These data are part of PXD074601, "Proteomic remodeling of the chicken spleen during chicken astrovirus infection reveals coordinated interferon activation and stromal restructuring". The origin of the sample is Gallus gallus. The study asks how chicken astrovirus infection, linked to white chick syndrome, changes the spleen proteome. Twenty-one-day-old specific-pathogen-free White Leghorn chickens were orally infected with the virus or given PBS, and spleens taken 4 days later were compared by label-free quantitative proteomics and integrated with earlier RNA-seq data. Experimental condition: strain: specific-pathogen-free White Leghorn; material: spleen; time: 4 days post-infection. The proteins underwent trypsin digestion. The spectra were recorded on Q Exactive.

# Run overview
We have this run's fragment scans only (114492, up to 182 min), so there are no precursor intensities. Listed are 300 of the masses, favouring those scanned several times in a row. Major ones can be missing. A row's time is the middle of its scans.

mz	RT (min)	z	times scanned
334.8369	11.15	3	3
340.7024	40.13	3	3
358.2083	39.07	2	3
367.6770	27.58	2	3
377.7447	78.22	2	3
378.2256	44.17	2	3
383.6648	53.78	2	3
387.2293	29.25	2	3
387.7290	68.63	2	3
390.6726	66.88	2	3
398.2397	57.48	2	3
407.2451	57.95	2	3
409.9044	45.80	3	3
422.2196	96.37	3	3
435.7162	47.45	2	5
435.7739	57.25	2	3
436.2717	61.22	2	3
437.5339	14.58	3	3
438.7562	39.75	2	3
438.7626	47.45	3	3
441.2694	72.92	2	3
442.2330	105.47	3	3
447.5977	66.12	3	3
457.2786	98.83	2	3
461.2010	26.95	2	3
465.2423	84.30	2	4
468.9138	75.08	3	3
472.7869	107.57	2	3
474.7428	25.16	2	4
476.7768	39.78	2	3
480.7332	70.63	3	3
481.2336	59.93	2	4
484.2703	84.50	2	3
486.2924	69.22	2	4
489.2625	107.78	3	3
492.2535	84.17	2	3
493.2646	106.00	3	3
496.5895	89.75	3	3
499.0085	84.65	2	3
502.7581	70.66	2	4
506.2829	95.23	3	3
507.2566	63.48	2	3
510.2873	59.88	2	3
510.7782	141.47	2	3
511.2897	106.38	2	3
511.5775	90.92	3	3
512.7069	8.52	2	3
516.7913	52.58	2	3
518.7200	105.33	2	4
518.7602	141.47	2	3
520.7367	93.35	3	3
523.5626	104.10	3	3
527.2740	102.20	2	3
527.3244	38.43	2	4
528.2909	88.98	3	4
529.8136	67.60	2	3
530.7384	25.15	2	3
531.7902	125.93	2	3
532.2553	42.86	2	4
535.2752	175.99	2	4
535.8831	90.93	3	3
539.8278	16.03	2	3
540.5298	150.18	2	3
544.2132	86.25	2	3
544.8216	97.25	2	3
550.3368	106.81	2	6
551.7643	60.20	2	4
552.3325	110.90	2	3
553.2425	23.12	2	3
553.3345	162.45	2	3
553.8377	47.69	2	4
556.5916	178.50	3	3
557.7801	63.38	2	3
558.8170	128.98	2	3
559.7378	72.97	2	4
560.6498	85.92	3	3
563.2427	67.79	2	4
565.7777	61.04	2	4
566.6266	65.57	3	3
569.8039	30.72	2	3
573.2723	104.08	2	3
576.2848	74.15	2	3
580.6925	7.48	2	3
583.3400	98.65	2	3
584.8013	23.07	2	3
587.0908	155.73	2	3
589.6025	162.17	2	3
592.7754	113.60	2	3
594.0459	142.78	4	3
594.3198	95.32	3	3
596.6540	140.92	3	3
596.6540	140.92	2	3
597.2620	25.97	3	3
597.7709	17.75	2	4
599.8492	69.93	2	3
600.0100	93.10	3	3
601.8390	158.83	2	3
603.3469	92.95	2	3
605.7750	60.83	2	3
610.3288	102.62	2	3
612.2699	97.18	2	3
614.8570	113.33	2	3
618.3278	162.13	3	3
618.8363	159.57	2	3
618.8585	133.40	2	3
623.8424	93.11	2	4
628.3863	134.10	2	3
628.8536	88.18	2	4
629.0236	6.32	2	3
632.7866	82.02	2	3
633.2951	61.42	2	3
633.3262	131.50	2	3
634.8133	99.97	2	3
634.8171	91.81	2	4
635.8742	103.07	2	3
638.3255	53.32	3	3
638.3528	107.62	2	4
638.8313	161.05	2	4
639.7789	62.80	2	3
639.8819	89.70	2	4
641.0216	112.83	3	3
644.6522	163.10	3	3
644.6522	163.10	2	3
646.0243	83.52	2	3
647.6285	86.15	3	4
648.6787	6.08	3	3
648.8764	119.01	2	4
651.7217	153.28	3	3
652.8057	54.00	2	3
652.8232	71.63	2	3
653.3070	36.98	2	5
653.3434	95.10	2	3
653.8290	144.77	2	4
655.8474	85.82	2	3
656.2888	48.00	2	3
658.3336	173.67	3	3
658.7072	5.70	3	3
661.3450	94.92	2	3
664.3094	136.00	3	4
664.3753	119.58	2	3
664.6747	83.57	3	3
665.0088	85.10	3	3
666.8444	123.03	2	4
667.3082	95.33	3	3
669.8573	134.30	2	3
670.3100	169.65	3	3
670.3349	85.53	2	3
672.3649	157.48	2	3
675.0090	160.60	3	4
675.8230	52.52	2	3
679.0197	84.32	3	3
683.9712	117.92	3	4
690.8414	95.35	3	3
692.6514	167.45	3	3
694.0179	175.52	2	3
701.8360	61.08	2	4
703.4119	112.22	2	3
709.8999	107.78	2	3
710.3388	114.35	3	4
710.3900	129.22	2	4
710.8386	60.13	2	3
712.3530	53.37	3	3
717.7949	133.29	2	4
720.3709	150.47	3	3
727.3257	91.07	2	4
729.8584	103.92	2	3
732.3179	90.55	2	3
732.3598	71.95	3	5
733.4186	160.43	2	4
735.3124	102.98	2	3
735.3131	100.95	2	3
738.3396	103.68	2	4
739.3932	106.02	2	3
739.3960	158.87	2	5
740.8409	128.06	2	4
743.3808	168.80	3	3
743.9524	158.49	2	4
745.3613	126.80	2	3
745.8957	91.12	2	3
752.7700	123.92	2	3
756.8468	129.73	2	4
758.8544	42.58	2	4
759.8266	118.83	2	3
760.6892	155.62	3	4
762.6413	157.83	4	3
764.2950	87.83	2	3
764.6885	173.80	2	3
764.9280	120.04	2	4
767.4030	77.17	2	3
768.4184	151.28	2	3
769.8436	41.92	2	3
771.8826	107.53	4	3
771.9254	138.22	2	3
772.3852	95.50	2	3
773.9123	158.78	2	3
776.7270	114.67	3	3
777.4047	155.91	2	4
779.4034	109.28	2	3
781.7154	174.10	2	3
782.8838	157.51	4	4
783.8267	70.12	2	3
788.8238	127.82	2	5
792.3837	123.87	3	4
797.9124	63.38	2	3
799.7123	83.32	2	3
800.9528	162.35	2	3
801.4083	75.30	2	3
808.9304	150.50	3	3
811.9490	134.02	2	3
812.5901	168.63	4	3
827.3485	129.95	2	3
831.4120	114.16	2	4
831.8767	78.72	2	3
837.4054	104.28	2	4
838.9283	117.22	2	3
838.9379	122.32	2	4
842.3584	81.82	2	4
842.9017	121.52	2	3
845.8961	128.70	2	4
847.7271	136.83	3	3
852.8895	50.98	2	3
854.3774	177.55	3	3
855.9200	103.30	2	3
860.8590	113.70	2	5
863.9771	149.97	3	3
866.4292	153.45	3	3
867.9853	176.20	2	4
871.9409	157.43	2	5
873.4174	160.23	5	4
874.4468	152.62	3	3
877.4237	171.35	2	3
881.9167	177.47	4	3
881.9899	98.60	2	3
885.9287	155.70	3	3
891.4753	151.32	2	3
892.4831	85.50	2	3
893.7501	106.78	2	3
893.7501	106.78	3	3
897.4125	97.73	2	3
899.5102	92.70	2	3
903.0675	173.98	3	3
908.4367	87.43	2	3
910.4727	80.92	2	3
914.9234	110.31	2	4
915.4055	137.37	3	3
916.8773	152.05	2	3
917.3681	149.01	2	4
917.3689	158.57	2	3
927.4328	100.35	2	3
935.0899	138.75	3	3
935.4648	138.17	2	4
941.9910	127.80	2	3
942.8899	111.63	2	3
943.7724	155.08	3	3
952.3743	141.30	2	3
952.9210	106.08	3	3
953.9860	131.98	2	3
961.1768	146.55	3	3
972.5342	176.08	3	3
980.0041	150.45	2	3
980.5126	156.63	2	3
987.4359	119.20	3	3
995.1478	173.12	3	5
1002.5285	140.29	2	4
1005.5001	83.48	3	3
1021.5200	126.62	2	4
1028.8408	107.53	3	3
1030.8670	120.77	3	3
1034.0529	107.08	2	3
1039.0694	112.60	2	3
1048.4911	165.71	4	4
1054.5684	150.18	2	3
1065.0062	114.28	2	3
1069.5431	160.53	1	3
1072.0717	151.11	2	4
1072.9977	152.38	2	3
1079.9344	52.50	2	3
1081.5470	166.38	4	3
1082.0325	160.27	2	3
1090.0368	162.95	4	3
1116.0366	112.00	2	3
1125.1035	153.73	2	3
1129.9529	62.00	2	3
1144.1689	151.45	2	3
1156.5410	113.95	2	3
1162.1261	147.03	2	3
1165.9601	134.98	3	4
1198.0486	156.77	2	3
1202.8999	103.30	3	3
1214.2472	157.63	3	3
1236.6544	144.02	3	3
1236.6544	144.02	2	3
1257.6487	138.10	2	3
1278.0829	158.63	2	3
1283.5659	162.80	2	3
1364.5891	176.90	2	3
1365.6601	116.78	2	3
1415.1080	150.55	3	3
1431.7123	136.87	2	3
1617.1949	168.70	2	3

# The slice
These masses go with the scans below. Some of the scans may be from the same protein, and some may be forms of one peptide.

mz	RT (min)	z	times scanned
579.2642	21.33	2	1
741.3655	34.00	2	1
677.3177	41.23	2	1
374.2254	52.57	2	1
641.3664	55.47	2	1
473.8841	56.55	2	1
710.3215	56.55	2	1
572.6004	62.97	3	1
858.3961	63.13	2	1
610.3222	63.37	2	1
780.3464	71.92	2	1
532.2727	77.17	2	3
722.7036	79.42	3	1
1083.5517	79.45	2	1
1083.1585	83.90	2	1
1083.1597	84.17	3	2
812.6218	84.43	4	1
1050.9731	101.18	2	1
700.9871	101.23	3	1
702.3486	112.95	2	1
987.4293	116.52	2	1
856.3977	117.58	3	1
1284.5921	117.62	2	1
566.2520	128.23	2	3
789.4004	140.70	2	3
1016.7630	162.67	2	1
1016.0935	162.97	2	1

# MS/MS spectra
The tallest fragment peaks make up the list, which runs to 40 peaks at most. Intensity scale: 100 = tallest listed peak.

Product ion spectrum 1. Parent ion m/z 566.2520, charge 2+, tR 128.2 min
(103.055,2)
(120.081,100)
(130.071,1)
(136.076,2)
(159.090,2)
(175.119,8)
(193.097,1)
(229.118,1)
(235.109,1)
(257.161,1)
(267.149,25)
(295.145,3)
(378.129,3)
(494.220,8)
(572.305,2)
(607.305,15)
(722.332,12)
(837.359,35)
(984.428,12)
Annotation: 175.119 = y1+ +R, 494.220 = y4+ +C[Methylthio]AV, 607.305 = y5+ +L, 722.332 = y6+ +D, 837.359 = y7+ +D, 984.428 = y8+ +F, 295.145 = b2+ +FF, 257.161 = y2-NH3+, 267.149 = a2+, 229.118 = int DL, 378.129 = int FDD, 120.081 = imm. F
Putative peptide: FFDDLC[Methylthio]AVR
Certainty: high
Other contenders: -
From: Lysine--tRNA ligase (RCJMB04_9m1, Q5ZKP8)

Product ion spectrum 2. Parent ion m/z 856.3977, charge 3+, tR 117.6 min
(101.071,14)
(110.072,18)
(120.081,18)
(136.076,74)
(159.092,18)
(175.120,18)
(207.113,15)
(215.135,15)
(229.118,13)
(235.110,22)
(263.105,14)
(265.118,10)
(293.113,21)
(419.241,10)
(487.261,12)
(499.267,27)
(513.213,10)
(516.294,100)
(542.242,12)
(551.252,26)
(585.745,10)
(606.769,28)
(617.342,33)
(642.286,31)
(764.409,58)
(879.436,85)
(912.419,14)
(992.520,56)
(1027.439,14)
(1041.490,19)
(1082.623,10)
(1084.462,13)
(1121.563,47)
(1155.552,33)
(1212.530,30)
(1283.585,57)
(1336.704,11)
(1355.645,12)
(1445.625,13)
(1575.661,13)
Annotation: 175.120 = y1+ +R, 419.241 = y3+ +PF, 516.294 = y4+ +P, 617.342 = y5+ +T, 764.409 = y6+ +F, 879.436 = y7+ +D, 992.520 = y8+ +I, 1121.563 = y9+ +E, 1355.645 = y11+ +AY, 215.135 = b2+ +IT, 912.419 = b8+, 1027.439 = b9+ +D, 1084.462 = b10+ +G, 1212.530 = b11+ +Q, 606.769 = b11++, 1283.585 = b12+ +A, 642.286 = b12++, 1575.661 = b14+ +YE, 499.267 = y4-NH3+, 207.113 = int AY-CO, 229.118 = int ID, 235.110 = int AY, 263.105 = int DF, 265.118 = int TY, 293.113 = int YE, 513.213 = int YHPD, 101.071 = imm. Q, 110.072 = imm. H, 120.081 = imm. F, 136.076 = imm. Y
Putative peptide: ITYHPDGQDGQAYEIDFTPPFR
Certainty: high
Other contenders: -
From: Lysine--tRNA ligase (RCJMB04_9m1, Q5ZKP8)

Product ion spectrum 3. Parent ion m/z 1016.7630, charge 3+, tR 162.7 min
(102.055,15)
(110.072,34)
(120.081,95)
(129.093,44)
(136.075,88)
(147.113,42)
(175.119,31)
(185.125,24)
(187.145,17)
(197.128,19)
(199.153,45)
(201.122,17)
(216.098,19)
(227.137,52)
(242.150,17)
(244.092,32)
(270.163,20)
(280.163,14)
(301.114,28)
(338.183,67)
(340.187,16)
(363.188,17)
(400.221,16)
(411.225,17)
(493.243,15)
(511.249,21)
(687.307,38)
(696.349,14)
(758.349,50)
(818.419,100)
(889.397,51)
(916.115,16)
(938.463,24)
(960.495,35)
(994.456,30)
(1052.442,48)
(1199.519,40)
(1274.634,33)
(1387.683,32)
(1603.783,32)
Annotation: 175.119 = y1+ +R, 338.183 = y2+ +Y, 687.307 = y5+ +YAD, 758.349 = y6+ +A, 889.397 = y7+ +M, 1052.442 = y8+ +Y, 1199.519 = y9+ +F, 244.092 = b2+ +NE, 301.114 = b3+ +G, 994.456 = b9+, 216.098 = a2+, 102.055 = imm. E, 110.072 = imm. H, 120.081 = imm. F, 136.075 = imm. Y
Putative peptide: NEGIDLTHNPEFTTC[Methylthio]EFYMAYADYR with an M+2 precursor
Certainty: fairly high
Other contenders: -
From: Lysine--tRNA ligase (RCJMB04_9m1, Q5ZKP8)

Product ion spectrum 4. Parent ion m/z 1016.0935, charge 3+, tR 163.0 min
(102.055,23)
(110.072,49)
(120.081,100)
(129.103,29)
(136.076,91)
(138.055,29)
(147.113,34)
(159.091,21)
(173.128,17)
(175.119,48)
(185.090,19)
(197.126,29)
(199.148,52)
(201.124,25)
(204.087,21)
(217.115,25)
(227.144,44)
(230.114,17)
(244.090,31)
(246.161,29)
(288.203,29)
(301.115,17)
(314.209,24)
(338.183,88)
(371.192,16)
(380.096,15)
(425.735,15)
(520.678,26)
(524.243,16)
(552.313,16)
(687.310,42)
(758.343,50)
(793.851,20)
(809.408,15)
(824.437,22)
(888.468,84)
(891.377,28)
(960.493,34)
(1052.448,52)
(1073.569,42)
Annotation: 175.119 = y1+ +R, 338.183 = y2+ +Y, 524.243 = y4+ +AD, 687.310 = y5+ +Y, 758.343 = y6+ +A, 1052.448 = y8+ +YM, 244.090 = b2+ +NE, 301.115 = b3+ +G, 380.096 = int TC[Methylthio]E, 102.055 = imm. E, 110.072 = imm. H, 120.081 = imm. F, 136.076 = imm. Y
Putative peptide: NEGIDLTHNPEFTTC[Methylthio]EFYMAYADYR
Certainty: fairly high
Other contenders: -
From: Lysine--tRNA ligase (RCJMB04_9m1, Q5ZKP8)

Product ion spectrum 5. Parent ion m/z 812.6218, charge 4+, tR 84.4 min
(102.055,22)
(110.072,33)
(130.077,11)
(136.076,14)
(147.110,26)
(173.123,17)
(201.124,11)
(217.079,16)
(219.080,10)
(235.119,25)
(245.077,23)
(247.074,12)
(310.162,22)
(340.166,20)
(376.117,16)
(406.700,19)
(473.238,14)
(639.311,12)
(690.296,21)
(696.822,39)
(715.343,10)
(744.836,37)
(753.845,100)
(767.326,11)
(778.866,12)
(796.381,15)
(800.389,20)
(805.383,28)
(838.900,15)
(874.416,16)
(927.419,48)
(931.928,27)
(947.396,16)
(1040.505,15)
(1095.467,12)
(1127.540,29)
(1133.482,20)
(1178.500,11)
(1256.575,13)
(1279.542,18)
Annotation: 473.238 = y3+ +YYK, 715.343 = y5+ +NQ, 406.700 = y6++ +P, 927.419 = y7+ +D, 1040.505 = y8+ +L, 1127.540 = y9+ +S, 1256.575 = y10+ +E, 235.119 = b2+ +HP, 639.311 = b12++, 696.822 = b13++ +D, 753.845 = b14++ +N, 838.900 = b16++ +IG, 874.416 = b17++ +A, 931.928 = b18++ +D, 744.836 = b14-H2O++, 201.124 = int SL, 245.077 = int ED, 102.055 = imm. E, 110.072 = imm. H, 136.076 = imm. Y
Putative peptide: HPNKPSLATDSEDNIGADEESLDPNQYYK
Certainty: high
Other contenders: -
From: Lysine--tRNA ligase (RCJMB04_9m1, Q5ZKP8)

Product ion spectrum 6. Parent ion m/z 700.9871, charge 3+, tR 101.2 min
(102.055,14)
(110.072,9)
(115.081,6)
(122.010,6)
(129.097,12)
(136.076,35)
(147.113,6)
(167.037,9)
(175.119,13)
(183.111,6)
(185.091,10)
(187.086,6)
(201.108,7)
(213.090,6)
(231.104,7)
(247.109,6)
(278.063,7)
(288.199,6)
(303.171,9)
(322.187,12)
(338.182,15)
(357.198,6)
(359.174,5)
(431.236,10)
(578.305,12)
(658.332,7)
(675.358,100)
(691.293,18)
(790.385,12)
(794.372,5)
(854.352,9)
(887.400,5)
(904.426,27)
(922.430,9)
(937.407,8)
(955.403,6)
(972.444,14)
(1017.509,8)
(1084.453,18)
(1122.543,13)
Annotation: 175.119 = y1+ +R, 431.236 = y3+ +QQ, 578.305 = y4+ +F, 675.358 = y5+ +P, 338.182 = y5++, 790.385 = y6+ +D, 904.426 = y7+ +N, 1017.509 = y8+ +L, 691.293 = b6+, 854.352 = b7+ +Y, 955.403 = b8+ +T, 1084.453 = b9+ +E, 658.332 = y5-NH3+, 887.400 = y7-NH3+, 102.055 = imm. E, 136.076 = imm. Y
Putative peptide: KEVC[Methylthio]NAYTELNDPFQQR
Certainty: high
Other contenders: -
From: Lysine--tRNA ligase (RCJMB04_9m1, Q5ZKP8)

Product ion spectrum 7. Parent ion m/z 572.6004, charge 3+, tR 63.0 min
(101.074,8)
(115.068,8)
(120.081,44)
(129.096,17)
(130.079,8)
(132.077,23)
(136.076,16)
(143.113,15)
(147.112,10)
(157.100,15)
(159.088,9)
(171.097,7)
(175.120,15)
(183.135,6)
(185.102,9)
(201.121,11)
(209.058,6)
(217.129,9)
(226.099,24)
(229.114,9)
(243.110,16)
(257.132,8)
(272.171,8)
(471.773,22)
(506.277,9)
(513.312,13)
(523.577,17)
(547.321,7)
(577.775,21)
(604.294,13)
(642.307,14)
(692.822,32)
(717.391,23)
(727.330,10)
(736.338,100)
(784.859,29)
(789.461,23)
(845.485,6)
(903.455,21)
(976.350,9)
Annotation: 175.120 = y1+ +R, 577.775 = y9++, 642.307 = y10++ +E, 692.822 = y11++ +T, 736.338 = y12++ +S, 784.859 = y13++ +P, 523.577 = y13+++, 727.330 = y12-H2O++, 120.081 = imm. F
Putative peptide: FPSTESFETEETRR
Certainty: fairly high
Other contenders: -
From: Lysine--tRNA ligase (RCJMB04_9m1, Q5ZKP8)

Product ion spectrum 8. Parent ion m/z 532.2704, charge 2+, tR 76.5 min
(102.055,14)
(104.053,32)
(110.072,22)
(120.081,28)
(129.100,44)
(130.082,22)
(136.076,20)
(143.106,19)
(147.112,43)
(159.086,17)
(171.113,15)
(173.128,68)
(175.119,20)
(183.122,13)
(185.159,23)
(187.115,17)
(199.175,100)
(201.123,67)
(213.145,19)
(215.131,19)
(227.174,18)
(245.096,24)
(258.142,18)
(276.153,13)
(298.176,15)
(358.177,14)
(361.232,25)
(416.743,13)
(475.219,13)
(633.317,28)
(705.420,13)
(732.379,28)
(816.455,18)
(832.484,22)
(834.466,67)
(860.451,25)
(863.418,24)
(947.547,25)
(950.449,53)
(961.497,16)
Annotation: 147.112 = y1+ +K, 276.153 = y2+ +E, 732.379 = y6+, 863.418 = y7+ +M, 950.449 = y8+ +S, 201.123 = b2+ +IS, 258.142 = y2-H2O+, 358.177 = y6-NH3++, 173.128 = a2+, 102.055 = imm. E, 104.053 = imm. M
Putative peptide: ISMVDELEK
Certainty: high
Other contenders: -
From: Lysine--tRNA ligase (RCJMB04_9m1, Q5ZKP8)

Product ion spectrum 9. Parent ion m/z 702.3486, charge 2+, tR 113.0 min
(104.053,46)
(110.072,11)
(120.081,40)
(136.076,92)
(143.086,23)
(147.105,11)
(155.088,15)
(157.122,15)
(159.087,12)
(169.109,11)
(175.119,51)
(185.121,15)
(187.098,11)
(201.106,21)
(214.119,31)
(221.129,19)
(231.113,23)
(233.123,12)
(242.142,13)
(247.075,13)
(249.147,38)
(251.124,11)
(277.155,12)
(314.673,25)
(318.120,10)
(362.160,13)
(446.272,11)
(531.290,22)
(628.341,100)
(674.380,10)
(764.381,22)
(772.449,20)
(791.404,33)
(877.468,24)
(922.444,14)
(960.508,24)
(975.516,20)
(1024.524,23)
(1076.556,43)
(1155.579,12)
Annotation: 764.381 = y7+, 877.468 = y8+ +L, 1024.524 = y9+ +F, 1155.579 = y10+ +M, 231.113 = b2-H2O+, 362.160 = b3-H2O+, 221.129 = a2+, 104.053 = imm. M, 120.081 = imm. F
Putative peptide: FTMFLTDSSNIK
Certainty: fairly high
Other contenders: -
From: Lysine--tRNA ligase (RCJMB04_9m1, Q5ZKP8)

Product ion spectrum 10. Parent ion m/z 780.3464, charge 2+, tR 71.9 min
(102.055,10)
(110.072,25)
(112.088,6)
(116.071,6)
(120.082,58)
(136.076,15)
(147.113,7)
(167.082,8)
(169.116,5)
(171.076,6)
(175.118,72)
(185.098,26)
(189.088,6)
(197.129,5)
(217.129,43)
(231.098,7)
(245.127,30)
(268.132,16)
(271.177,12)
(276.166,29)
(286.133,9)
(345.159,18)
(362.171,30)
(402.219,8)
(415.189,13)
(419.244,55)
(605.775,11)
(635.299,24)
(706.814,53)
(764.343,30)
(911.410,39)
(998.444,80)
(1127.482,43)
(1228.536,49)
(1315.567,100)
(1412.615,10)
Annotation: 175.118 = y1+ +R, 276.166 = y2+ +T, 635.299 = y5+ +TEE, 764.343 = y6+ +E, 911.410 = y7+ +F, 998.444 = y8+ +S, 1127.482 = y9+ +E, 1228.536 = y10+ +T, 1315.567 = y11+ +S, 1412.615 = y12+ +P, 706.814 = y12++, 245.127 = b2+ +FP, 217.129 = a2+, 171.076 = int ST-H2O, 189.088 = int ST, 231.098 = int TE, 102.055 = imm. E, 112.088 = imm. R-NH3, 120.082 = imm. F
Putative peptide: FPSTESFETEETR
Certainty: high
Other contenders: -
From: Lysine--tRNA ligase (RCJMB04_9m1, Q5ZKP8)

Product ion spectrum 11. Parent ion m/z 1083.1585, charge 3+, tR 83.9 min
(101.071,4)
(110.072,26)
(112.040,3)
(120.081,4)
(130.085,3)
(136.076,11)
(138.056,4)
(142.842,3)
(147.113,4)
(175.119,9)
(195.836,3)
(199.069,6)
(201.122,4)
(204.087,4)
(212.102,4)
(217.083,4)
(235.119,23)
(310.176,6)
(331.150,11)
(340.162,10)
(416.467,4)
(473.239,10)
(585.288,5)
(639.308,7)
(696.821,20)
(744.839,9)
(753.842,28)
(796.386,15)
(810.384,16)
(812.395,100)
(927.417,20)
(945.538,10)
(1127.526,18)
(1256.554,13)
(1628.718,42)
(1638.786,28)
Same neutral mass as scan 5, at another charge. Shared peaks include scan 5's b2+, b12++, b13++, b14++, y3+, y7+ and y9+.
Annotation: 147.113 = y1+ +K, 310.176 = y2+ +Y, 473.239 = y3+ +Y, 812.395 = y6+ +PNQ, 927.417 = y7+ +D, 1127.526 = y9+ +SL, 1628.718 = y14+, 235.119 = b2+ +HP, 639.308 = b12++, 696.821 = b13++ +D, 753.842 = b14++ +N, 810.384 = b15++ +I, 130.085 = y1-NH3+, 331.150 = b3-H2O+, 744.839 = b14-H2O++, 199.069 = int TD-H2O, 201.122 = int SL, 212.102 = int PN, 217.083 = int TD, 340.162 = int PNQ, 585.288 = int PSLATD, 101.071 = imm. Q, 110.072 = imm. H, 136.076 = imm. Y
Putative peptide: HPNKPSLATDSEDNIGADEESLDPNQYYK
Certainty: fairly high
Other contenders: -
From: Lysine--tRNA ligase (RCJMB04_9m1, Q5ZKP8)

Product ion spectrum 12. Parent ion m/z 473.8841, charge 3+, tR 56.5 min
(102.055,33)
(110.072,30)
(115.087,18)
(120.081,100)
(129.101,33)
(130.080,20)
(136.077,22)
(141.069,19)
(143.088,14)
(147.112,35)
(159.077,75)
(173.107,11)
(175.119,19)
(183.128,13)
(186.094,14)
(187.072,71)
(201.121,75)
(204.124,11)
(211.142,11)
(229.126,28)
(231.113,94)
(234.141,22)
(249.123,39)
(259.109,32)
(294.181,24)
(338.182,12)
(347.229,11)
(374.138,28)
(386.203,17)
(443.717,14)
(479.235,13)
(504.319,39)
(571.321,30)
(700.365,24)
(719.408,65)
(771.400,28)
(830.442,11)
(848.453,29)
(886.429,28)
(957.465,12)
Annotation: 147.112 = y1+ +K, 234.141 = y2+ +S, 347.229 = y3+ +L, 571.321 = y5+ +SH, 700.365 = y6+ +E, 771.400 = y7+ +A, 386.203 = y7++, 886.429 = y8+ +D, 443.717 = y8++, 957.465 = y9+ +A, 479.235 = y9++, 129.101 = y1-H2O+, 259.109 = b2-H2O+, 374.138 = b3-H2O+, 102.055 = a1+, 249.123 = a2+, 159.077 = int DA-CO, 187.072 = int DA, 201.121 = int LS, 338.182 = int SHL, 110.072 = imm. H, 120.081 = imm. F
Putative peptide: EFDAADAESHLSK
Certainty: high
Other contenders: -
From: Lysine--tRNA ligase (RCJMB04_9m1, Q5ZKP8)

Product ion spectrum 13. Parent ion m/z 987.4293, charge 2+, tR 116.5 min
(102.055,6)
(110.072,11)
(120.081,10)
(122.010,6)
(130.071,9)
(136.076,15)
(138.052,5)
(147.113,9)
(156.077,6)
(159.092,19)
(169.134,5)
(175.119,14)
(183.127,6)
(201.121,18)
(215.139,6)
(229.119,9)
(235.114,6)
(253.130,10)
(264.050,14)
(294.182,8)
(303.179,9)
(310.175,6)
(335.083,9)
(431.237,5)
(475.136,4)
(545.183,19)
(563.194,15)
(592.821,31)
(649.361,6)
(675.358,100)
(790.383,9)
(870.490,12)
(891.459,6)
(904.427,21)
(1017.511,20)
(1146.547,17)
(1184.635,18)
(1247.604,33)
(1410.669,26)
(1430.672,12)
Annotation: 175.119 = y1+ +R, 303.179 = y2+ +Q, 431.237 = y3+ +Q, 675.358 = y5+ +PF, 790.383 = y6+ +D, 904.427 = y7+ +N, 1017.511 = y8+ +L, 1146.547 = y9+ +E, 1247.604 = y10+ +T, 1410.669 = y11+ +Y, 229.119 = b2+ +EV, 563.194 = b5+ +C[Methylthio]NA, 475.136 = b4-NH3+, 545.183 = b5-H2O+, 102.055 = a1+, 201.121 = a2+, 264.050 = int C[Methylthio]N, 335.083 = int C[Methylthio]NA, 120.081 = imm. F, 136.076 = imm. Y
Putative peptide: EVC[Methylthio]NAYTELNDPFQQR with an M+1 precursor
Certainty: high
Other contenders: -
From: Lysine--tRNA ligase (RCJMB04_9m1, Q5ZKP8)

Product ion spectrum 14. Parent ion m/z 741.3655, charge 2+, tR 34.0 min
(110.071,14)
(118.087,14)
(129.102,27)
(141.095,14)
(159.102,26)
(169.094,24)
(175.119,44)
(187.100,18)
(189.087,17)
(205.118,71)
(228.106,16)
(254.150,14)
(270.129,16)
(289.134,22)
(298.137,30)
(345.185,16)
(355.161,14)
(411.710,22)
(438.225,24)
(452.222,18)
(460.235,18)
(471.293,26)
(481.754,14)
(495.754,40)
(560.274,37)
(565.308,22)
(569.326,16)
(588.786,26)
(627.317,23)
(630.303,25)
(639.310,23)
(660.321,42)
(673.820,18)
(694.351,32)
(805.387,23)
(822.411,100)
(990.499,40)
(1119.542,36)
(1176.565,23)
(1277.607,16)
Annotation: 118.087 = y1+ +V, 205.118 = y2+ +S, 660.321 = y7+, 452.222 = b4+, 565.308 = b5+ +L, 694.351 = b6+ +E, 822.411 = b7+ +Q, 411.710 = b7++, 460.235 = b8++ +P, 990.499 = b9+ +A, 495.754 = b9++, 1119.542 = b10+ +E, 560.274 = b10++, 1176.565 = b11+ +G, 588.786 = b11++, 1277.607 = b12+ +T, 639.310 = b12++, 298.137 = b3-NH3+, 805.387 = b7-NH3+, 630.303 = b12-H2O++, 673.820 = b13-H2O++, 189.087 = int TS, 355.161 = int EQP, 110.071 = imm. H
Putative peptide: KEGHLEQPAEGTSV
Certainty: high
Other contenders: -
From: Lysine--tRNA ligase (RCJMB04_9m1, Q5ZKP8)

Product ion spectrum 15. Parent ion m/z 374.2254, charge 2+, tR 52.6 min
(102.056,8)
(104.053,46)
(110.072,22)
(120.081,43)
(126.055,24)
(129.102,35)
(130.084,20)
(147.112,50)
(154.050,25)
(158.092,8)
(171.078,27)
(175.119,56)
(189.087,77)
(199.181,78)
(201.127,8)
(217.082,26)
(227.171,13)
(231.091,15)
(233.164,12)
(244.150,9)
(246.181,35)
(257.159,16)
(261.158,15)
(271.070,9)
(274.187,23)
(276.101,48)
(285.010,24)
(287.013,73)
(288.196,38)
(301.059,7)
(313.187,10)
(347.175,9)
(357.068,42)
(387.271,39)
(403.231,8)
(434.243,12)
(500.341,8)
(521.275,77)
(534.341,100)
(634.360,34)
Annotation: 147.112 = y1+ +K, 246.181 = y2+ +V, 434.243 = y4+ +GM, 521.275 = y5+ +S, 634.360 = y6+ +L, 129.102 = y1-H2O+, 130.084 = y1-NH3+, 199.181 = a2+, 276.101 = int SGM, 104.053 = imm. M
Putative peptide: LLSGMVK
Certainty: high
Other contenders: -
From: Lysine--tRNA ligase (RCJMB04_9m1, Q5ZKP8)

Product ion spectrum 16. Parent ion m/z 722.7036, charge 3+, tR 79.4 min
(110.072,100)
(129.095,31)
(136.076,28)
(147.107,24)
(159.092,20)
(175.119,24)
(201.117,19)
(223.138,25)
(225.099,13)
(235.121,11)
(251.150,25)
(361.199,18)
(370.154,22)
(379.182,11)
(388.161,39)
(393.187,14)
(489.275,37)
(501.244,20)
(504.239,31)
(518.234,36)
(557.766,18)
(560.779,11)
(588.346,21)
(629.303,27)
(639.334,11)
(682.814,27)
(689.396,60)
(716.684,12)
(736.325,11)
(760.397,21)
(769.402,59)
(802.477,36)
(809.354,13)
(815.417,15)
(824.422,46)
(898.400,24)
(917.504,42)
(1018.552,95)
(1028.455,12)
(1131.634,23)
Annotation: 175.119 = y1+ +R, 489.275 = y5+, 588.346 = y6+ +V, 689.396 = y7+ +T, 802.477 = y8+ +I, 917.504 = y9+ +D, 1018.552 = y10+ +T, 1131.634 = y11+ +L, 769.402 = y15++, 639.334 = y18+++ +HLQ, 388.161 = b3+ +YSH, 501.244 = b4+ +L, 629.303 = b5+ +Q, 898.400 = b8+ +PGD, 518.234 = b9++ +H, 682.814 = b12++ +LTD, 760.397 = y15-H2O++, 824.422 = y16-H2O++, 370.154 = b3-H2O+, 225.099 = int SH, 251.150 = int HL, 110.072 = imm. H, 136.076 = imm. Y
Putative peptide: YSHLQPGDHLTDITVSVAGR
Certainty: high
Other contenders: -
From: Lysine--tRNA ligase (RCJMB04_9m1, Q5ZKP8)

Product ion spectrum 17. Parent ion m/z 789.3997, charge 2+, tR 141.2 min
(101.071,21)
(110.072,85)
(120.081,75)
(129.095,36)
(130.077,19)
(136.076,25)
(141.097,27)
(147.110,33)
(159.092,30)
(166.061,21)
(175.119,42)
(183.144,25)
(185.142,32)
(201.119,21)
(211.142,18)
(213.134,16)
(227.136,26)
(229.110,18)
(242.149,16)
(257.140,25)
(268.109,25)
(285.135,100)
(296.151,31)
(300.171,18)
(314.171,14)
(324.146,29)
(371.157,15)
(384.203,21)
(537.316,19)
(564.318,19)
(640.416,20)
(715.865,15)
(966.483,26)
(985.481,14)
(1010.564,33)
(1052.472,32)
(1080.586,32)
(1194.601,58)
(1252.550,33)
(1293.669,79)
Annotation: 175.119 = y1+ +R, 564.318 = y4+ +FIE, 966.483 = y8+, 1194.601 = y10+ +DL, 1293.669 = y11+ +V, 715.865 = y12++ +H, 285.135 = b2+ +FH, 384.203 = b3+ +V, 257.140 = a2+, 110.072 = imm. H, 120.081 = imm. F
Putative peptide: FHVDLSLSDFIER
Certainty: high
Other contenders: -
From: Lysine--tRNA ligase (RCJMB04_9m1, Q5ZKP8)

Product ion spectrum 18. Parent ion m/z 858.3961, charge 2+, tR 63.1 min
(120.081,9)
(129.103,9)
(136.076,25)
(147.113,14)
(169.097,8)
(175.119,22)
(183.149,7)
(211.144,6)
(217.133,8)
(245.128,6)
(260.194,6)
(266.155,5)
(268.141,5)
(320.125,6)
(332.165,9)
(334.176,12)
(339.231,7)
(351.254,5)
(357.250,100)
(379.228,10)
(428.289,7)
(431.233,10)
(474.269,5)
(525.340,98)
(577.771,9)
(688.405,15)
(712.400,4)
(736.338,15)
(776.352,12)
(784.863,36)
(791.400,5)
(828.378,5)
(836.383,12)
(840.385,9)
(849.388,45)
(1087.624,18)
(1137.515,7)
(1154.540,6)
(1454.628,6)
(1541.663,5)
The same neutral mass as scan 7, in a different charge state and at about the same time. Shared peaks include scan 7's y1+, y9++, y12++ and y13++.
Annotation: 175.119 = y1+ +R, 791.400 = y6+, 1154.540 = y9+ +SFE, 577.771 = y9++, 736.338 = y12++ +STE, 784.863 = y13++ +P, 245.128 = b2+ +FP, 332.165 = b3+ +S, 1541.663 = b13+, 1137.515 = y9-NH3+, 1454.628 = y12-NH3+, 776.352 = y13-NH3++, 217.133 = a2+, 849.388 = precursor-H2O++, 120.081 = imm. F
Putative peptide: FPSTESFETEETRR
Certainty: fairly high
Other contenders: -
From: Lysine--tRNA ligase (RCJMB04_9m1, Q5ZKP8)

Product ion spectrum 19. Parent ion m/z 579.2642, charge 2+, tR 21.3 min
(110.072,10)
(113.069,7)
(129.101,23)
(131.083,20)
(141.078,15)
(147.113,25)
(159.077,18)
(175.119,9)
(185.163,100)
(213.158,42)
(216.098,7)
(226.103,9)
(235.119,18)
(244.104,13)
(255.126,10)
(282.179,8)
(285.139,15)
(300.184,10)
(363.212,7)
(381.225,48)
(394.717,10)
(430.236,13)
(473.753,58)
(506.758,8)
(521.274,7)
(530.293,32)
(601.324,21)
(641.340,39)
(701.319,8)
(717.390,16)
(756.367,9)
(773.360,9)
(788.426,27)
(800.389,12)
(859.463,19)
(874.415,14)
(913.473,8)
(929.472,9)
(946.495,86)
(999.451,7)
Annotation: 147.113 = y1+ +K, 381.225 = y3+ +PH, 641.340 = y5+ +PY, 756.367 = y6+ +D, 999.451 = y8+ +NE, 159.077 = b2+ +GT, 129.101 = y1-H2O+, 363.212 = y3-H2O+, 131.083 = a2+, 110.072 = imm. H
Putative peptide: GTNEDPYPHK
Certainty: high
Other contenders: -
From: Lysine--tRNA ligase (RCJMB04_9m1, Q5ZKP8)
Probable co-eluting peptide: VLSAADKNNVK/2 at m/z 579.83, with 213.158 = b2+, 717.390 = y6+, 788.426 = y7+, 859.463 = y8+, 913.473 = b9+, 946.495 = y9+

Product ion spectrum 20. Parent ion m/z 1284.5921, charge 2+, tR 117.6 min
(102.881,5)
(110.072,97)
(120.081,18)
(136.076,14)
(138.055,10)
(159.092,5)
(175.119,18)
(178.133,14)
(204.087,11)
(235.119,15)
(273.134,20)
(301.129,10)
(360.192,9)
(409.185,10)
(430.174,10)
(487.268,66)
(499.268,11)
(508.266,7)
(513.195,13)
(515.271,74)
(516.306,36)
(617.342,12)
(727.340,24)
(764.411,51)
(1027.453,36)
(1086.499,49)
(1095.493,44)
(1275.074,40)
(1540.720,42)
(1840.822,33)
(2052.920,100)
Annotation: 175.119 = y1+ +R, 617.342 = y5+, 764.411 = y6+ +F, 1540.720 = y13+, 1840.822 = y16+ +GQD, 2052.920 = y18+ +PD, 1095.493 = y19++ +H, 515.271 = b4+, 727.340 = b6+ +PD, 1027.453 = b9+ +GQD, 499.268 = y4-NH3+, 1086.499 = y19-H2O++, 360.192 = b3-H2O+, 487.268 = a4+, 1275.074 = precursor-H2O++, 235.119 = int HP, 273.134 = int YH-CO, 301.129 = int YH, 513.195 = int PDGQD, 110.072 = imm. H, 120.081 = imm. F, 136.076 = imm. Y
Putative peptide: ITYHPDGQDGQAYEIDFTPPFR with an M+1 precursor
Certainty: fairly high
Other contenders: -
From: Lysine--tRNA ligase (RCJMB04_9m1, Q5ZKP8)

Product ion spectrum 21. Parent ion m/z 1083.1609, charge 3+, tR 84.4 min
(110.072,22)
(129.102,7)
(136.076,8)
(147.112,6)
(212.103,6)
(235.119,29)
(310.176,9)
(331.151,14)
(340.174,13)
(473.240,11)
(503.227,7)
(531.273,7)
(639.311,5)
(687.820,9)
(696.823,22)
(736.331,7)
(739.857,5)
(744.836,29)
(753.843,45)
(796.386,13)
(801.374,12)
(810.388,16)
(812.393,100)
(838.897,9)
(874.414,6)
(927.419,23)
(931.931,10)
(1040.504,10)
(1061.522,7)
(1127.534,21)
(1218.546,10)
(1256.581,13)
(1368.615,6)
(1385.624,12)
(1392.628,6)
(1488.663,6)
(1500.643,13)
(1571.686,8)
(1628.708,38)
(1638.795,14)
The same neutral mass as scan 5, at another charge and at about the same time. The peaks in common include that scan's b16++, b17++, b18++, y3+, y7+, y8+, y9+ and y10+.
Annotation: 147.112 = y1+ +K, 310.176 = y2+ +Y, 473.240 = y3+ +Y, 812.393 = y6+ +PNQ, 927.419 = y7+ +D, 1040.504 = y8+ +L, 1127.534 = y9+ +S, 1256.581 = y10+ +E, 1385.624 = y11+ +E, 1500.643 = y12+ +D, 1571.686 = y13+ +A, 1628.708 = y14+ +G, 235.119 = b2+ +HP, 531.273 = b10++, 639.311 = b12++ +SE, 1392.628 = b13+ +D, 696.823 = b13++, 753.843 = b14++ +N, 810.388 = b15++ +I, 838.897 = b16++ +G, 874.414 = b17++ +A, 931.931 = b18++ +D, 1218.546 = b23++, 129.102 = y1-H2O+, 331.151 = b3-H2O+, 687.820 = b13-H2O++, 1488.663 = b14-H2O+, 744.836 = b14-H2O++, 801.374 = b15-H2O++, 212.103 = int PN, 503.227 = int PNQY, 110.072 = imm. H, 136.076 = imm. Y
Putative peptide: HPNKPSLATDSEDNIGADEESLDPNQYYK
Certainty: high
Other contenders: -
From: Lysine--tRNA ligase (RCJMB04_9m1, Q5ZKP8)

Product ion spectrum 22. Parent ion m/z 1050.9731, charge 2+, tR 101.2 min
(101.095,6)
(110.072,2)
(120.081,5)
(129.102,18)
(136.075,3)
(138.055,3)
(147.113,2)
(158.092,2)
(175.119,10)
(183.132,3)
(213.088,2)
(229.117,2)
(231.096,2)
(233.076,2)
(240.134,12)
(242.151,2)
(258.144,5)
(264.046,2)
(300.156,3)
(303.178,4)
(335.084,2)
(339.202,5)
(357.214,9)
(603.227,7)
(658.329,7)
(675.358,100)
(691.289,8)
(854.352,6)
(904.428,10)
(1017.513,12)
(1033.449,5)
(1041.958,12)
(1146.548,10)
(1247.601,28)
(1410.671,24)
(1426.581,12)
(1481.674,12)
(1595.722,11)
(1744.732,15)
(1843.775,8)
Same neutral mass as scan 6, in a different charge state and at about the same time. Recurring here: that scan's b6+, b7+, y1+, y5+, y7+ and y8+.
Annotation: 175.119 = y1+ +R, 303.178 = y2+ +Q, 675.358 = y5+ +PFQ, 904.428 = y7+ +ND, 1017.513 = y8+ +L, 1146.548 = y9+ +E, 1247.601 = y10+ +T, 1410.671 = y11+ +Y, 1481.674 = y12+ +A, 1595.722 = y13+ +N, 1744.732 = y14+ +C[Methylthio], 1843.775 = y15+ +V, 258.144 = b2+ +KE, 357.214 = b3+ +V, 691.289 = b6+ +C[Methylthio]NA, 854.352 = b7+ +Y, 1426.581 = b12+, 158.092 = y1-NH3+, 658.329 = y5-NH3+, 240.134 = b2-H2O+, 339.202 = b3-H2O+, 603.227 = b5-NH3+, 1041.958 = precursor-H2O++, 213.088 = int DP, 229.117 = int EV, 231.096 = int TE, 264.046 = int C[Methylthio]N, 335.084 = int C[Methylthio]NA, 120.081 = imm. F, 136.075 = imm. Y
Putative peptide: KEVC[Methylthio]NAYTELNDPFQQR
Certainty: high
Other contenders: -
From: Lysine--tRNA ligase (RCJMB04_9m1, Q5ZKP8)

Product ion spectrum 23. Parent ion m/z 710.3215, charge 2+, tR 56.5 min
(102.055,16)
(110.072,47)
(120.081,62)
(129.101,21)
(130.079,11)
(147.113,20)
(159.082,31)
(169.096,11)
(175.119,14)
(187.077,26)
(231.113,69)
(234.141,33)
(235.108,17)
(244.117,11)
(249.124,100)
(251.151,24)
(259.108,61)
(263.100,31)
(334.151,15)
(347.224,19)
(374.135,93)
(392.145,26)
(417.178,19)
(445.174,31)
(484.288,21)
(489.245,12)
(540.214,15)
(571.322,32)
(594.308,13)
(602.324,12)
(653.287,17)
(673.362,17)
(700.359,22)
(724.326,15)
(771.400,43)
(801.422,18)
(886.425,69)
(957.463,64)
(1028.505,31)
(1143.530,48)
The same neutral mass as scan 12, in a different charge state and at about the same time. The peaks in common include that scan's y1+, y3+, y5+, y6+, y7+, y8+ and y9+.
Annotation: 147.113 = y1+ +K, 347.224 = y3+ +LS, 484.288 = y4+ +H, 571.322 = y5+ +S, 700.359 = y6+ +E, 771.400 = y7+ +A, 886.425 = y8+ +D, 957.463 = y9+ +A, 1028.505 = y10+ +A, 1143.530 = y11+ +D, 392.145 = b3+ +EFD, 129.101 = y1-H2O+, 259.108 = b2-H2O+, 374.135 = b3-H2O+, 445.174 = b4-H2O+, 102.055 = a1+, 249.124 = a2+, 251.151 = int HL, 110.072 = imm. H, 120.081 = imm. F
Putative peptide: EFDAADAESHLSK
Certainty: high
Other contenders: -
From: Lysine--tRNA ligase (RCJMB04_9m1, Q5ZKP8)

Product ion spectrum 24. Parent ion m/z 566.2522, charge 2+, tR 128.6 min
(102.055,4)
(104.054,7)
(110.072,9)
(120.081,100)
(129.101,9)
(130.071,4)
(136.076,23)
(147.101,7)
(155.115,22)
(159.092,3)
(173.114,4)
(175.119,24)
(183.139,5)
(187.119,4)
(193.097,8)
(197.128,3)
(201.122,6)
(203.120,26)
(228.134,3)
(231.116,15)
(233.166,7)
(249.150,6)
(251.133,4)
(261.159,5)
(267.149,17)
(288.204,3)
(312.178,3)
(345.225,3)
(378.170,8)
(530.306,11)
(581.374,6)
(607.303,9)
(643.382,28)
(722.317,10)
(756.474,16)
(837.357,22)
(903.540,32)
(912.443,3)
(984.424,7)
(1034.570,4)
The same precursor as scan 1 and at about the same time. Shared peaks include scan 1's y1+, y5+, y7+ and y8+.
Annotation: 175.119 = y1+ +R, 345.225 = y3+ +AV, 607.303 = y5+ +LC[Methylthio], 837.357 = y7+ +DD, 984.424 = y8+ +F, 267.149 = a2+, 120.081 = imm. F
Putative peptide: FFDDLC[Methylthio]AVR
Certainty: high
Other contenders: -
From: Lysine--tRNA ligase (RCJMB04_9m1, Q5ZKP8)

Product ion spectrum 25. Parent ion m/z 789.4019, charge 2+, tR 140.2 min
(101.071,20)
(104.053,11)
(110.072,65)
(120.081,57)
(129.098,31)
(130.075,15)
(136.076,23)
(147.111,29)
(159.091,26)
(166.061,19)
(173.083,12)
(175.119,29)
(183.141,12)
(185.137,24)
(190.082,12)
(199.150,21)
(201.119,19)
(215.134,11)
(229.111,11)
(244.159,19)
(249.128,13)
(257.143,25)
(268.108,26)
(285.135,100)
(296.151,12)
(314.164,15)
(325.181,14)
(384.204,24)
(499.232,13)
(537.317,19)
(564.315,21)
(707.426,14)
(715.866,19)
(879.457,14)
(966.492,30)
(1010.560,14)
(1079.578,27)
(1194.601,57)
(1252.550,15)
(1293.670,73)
Same precursor as scan 17. The peaks in common include that scan's b2+, b3+, y1+, y4+, y8+, y10+, y11+ and y12++.
Annotation: 175.119 = y1+ +R, 564.315 = y4+ +FIE, 879.457 = y7+ +LSD, 966.492 = y8+ +S, 1079.578 = y9+ +L, 1194.601 = y10+ +D, 1293.670 = y11+ +V, 715.866 = y12++ +H, 285.135 = b2+ +FH, 384.204 = b3+ +V, 499.232 = b4+ +D, 257.143 = a2+, 110.072 = imm. H, 120.081 = imm. F
Putative peptide: FHVDLSLSDFIER
Certainty: high
Other contenders: -
From: Lysine--tRNA ligase (RCJMB04_9m1, Q5ZKP8)

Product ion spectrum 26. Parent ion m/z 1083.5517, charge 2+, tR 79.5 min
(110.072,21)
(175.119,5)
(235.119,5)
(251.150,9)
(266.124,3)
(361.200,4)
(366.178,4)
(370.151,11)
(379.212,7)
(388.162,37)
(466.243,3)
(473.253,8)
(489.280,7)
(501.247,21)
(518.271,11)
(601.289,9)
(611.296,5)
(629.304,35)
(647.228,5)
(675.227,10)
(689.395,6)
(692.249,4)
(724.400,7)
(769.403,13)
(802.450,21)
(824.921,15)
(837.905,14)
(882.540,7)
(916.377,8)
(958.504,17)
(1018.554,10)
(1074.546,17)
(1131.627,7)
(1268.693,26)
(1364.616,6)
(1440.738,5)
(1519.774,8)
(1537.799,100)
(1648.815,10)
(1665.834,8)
Same neutral mass as scan 16, in a different charge state and at about the same time. Shared peaks include that scan's b3+, b4+, b5+, y1+, y5+, y7+, y10+ and y15++.
Annotation: 175.119 = y1+ +R, 489.280 = y5+, 689.395 = y7+ +TV, 1018.554 = y10+ +TDI, 1268.693 = y12+ +HL, 1440.738 = y14+ +GD, 1537.799 = y15+ +P, 769.403 = y15++, 958.504 = y18++ +HLQ, 388.162 = b3+ +YSH, 501.247 = b4+ +L, 629.304 = b5+ +Q, 1364.616 = b12+, 824.921 = y16-NH3++, 370.151 = b3-H2O+, 611.296 = b5-H2O+, 473.253 = a4+, 1074.546 = precursor-H2O++, 251.150 = int HL, 366.178 = int DHL, 379.212 = int HLQ, 466.243 = int SHLQ, 110.072 = imm. H
Putative peptide: YSHLQPGDHLTDITVSVAGR
Certainty: high
Other contenders: -
From: Lysine--tRNA ligase (RCJMB04_9m1, Q5ZKP8)

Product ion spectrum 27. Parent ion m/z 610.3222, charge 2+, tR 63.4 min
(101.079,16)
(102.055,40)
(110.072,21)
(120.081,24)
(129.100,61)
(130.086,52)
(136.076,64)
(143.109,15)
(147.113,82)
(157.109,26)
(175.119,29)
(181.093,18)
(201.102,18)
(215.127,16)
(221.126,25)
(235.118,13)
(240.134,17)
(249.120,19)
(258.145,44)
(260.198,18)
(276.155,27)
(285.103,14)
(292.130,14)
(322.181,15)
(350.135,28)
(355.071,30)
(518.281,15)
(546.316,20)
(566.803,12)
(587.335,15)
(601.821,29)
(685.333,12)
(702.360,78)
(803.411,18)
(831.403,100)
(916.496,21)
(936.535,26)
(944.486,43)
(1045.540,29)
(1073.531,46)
Annotation: 147.113 = y1+ +K, 276.155 = y2+ +E, 518.281 = y4+ +EL, 587.335 = b5+, 702.360 = b6+ +D, 831.403 = b7+ +E, 944.486 = b8+ +L, 1073.531 = b9+ +E, 130.086 = y1-NH3+, 258.145 = y2-H2O+, 685.333 = b6-NH3+, 803.411 = a7+, 916.496 = a8+, 1045.540 = a9+, 102.055 = imm. E
Putative peptide: RISMVDELEK
Certainty: high
Other contenders: -
From: Lysine--tRNA ligase (RCJMB04_9m1, Q5ZKP8)

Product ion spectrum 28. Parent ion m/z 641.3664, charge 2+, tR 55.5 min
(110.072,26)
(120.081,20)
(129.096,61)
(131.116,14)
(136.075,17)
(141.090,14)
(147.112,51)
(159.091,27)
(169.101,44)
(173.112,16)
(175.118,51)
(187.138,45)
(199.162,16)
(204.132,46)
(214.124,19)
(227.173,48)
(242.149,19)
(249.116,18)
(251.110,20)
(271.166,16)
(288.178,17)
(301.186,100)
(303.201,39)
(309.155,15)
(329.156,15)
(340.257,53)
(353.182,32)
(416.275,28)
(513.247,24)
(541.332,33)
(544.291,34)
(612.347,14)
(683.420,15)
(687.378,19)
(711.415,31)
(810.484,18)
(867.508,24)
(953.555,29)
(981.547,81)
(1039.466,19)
Annotation: 147.112 = y1+ +K, 204.132 = y2+ +G, 301.186 = y3+ +P, 329.156 = b3+ +RGD, 612.347 = b6+ +IIG, 711.415 = b7+ +V, 810.484 = b8+ +V, 867.508 = b9+ +G, 981.547 = b10+ +N, 683.420 = a7+, 953.555 = a10+
Putative peptide: RGDIIGVVGNPGK
Certainty: high
Other contenders: -
From: Lysine--tRNA ligase (RCJMB04_9m1, Q5ZKP8)

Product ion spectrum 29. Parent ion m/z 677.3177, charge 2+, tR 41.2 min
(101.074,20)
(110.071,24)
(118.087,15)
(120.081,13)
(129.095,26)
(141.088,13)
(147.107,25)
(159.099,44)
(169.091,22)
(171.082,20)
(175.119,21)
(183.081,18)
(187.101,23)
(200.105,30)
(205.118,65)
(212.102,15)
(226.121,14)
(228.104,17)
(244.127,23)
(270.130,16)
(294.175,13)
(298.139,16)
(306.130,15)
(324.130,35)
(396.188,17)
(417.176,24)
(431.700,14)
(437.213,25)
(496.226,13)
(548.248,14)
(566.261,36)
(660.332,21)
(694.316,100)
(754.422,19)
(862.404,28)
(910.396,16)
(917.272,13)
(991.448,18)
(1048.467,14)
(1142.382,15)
Against scan 14, the neutral mass is about 128.10 Da lighter. The peaks in common include scan 14's y1+ and y2+. Shifted by that mass, divided by the ion's charge: that scan's b4+ to 324.130 (b3+ here), b5+ to 437.213 (b4+ here), b6+ to 566.261 (b5+ here), b7+ to 694.316 (b6+ here), b8++ to 396.188 (b7++ here).
Annotation: 118.087 = y1+ +V, 205.118 = y2+ +S, 324.130 = b3+ +EGH, 437.213 = b4+ +L, 566.261 = b5+ +E, 694.316 = b6+ +Q, 396.188 = b7++ +P, 862.404 = b8+ +A, 431.700 = b8++, 991.448 = b9+ +E, 496.226 = b9++, 1048.467 = b10+ +G, 548.248 = b5-H2O+, 226.121 = int QP, 298.139 = int PAE, 110.071 = imm. H
Putative peptide: EGHLEQPAEGTSV
Certainty: high
Other contenders: -
From: Lysine--tRNA ligase (RCJMB04_9m1, Q5ZKP8)

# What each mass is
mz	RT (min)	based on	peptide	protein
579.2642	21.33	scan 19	GTNEDPYPHK	Lysine--tRNA ligase (Q5ZKP8)
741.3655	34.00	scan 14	KEGHLEQPAEGTSV	Lysine--tRNA ligase (Q5ZKP8)
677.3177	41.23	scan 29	EGHLEQPAEGTSV	Lysine--tRNA ligase (Q5ZKP8)
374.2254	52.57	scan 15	LLSGMVK	Lysine--tRNA ligase (Q5ZKP8)
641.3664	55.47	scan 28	RGDIIGVVGNPGK	Lysine--tRNA ligase (Q5ZKP8)
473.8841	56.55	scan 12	EFDAADAESHLSK	Lysine--tRNA ligase (Q5ZKP8)
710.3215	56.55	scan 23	EFDAADAESHLSK	Lysine--tRNA ligase (Q5ZKP8)
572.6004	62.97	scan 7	FPSTESFETEETRR	Lysine--tRNA ligase (Q5ZKP8)
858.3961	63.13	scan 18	FPSTESFETEETRR	Lysine--tRNA ligase (Q5ZKP8)
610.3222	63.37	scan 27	RISMVDELEK	Lysine--tRNA ligase (Q5ZKP8)
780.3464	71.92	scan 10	FPSTESFETEETR	Lysine--tRNA ligase (Q5ZKP8)
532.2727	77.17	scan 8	ISMVDELEK	Lysine--tRNA ligase (Q5ZKP8)
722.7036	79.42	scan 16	YSHLQPGDHLTDITVSVAGR	Lysine--tRNA ligase (Q5ZKP8)
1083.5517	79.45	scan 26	YSHLQPGDHLTDITVSVAGR	Lysine--tRNA ligase (Q5ZKP8)
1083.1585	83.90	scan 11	HPNKPSLATDSEDNIGADEESLDPNQYYK	Lysine--tRNA ligase (Q5ZKP8)
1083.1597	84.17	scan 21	HPNKPSLATDSEDNIGADEESLDPNQYYK	Lysine--tRNA ligase (Q5ZKP8)
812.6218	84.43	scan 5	HPNKPSLATDSEDNIGADEESLDPNQYYK	Lysine--tRNA ligase (Q5ZKP8)
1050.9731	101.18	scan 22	KEVC[Methylthio]NAYTELNDPFQQR	Lysine--tRNA ligase (Q5ZKP8)
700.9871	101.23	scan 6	KEVC[Methylthio]NAYTELNDPFQQR	Lysine--tRNA ligase (Q5ZKP8)
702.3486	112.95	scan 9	FTMFLTDSSNIK	Lysine--tRNA ligase (Q5ZKP8)
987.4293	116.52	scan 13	EVC[Methylthio]NAYTELNDPFQQR with an M+1 precursor	Lysine--tRNA ligase (Q5ZKP8)
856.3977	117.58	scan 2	ITYHPDGQDGQAYEIDFTPPFR	Lysine--tRNA ligase (Q5ZKP8)
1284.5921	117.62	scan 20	ITYHPDGQDGQAYEIDFTPPFR with an M+1 precursor	Lysine--tRNA ligase (Q5ZKP8)
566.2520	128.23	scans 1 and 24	FFDDLC[Methylthio]AVR	Lysine--tRNA ligase (Q5ZKP8)
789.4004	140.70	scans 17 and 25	FHVDLSLSDFIER	Lysine--tRNA ligase (Q5ZKP8)
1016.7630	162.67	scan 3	NEGIDLTHNPEFTTC[Methylthio]EFYMAYADYR with an M+2 precursor	Lysine--tRNA ligase (Q5ZKP8)
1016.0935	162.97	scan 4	NEGIDLTHNPEFTTC[Methylthio]EFYMAYADYR	Lysine--tRNA ligase (Q5ZKP8)

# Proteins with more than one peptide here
- Scans 1, 2, 3, 4, 5, 6, 7, 8, 9, 10, 11, 12, 13, 14, 15, 16, 17, 18, 19, 20, 21, 22, 23, 24, 25, 26, 27, 28 and 29: 19 peptides of Lysine--tRNA ligase (RCJMB04_9m1, Q5ZKP8). These scans cover residues 8-20, 47-75, 86-128, 175-187, 321-345, 354-360, 368-399, 405-427, 490-506, 551-562 and 577-590 of its 590 residues.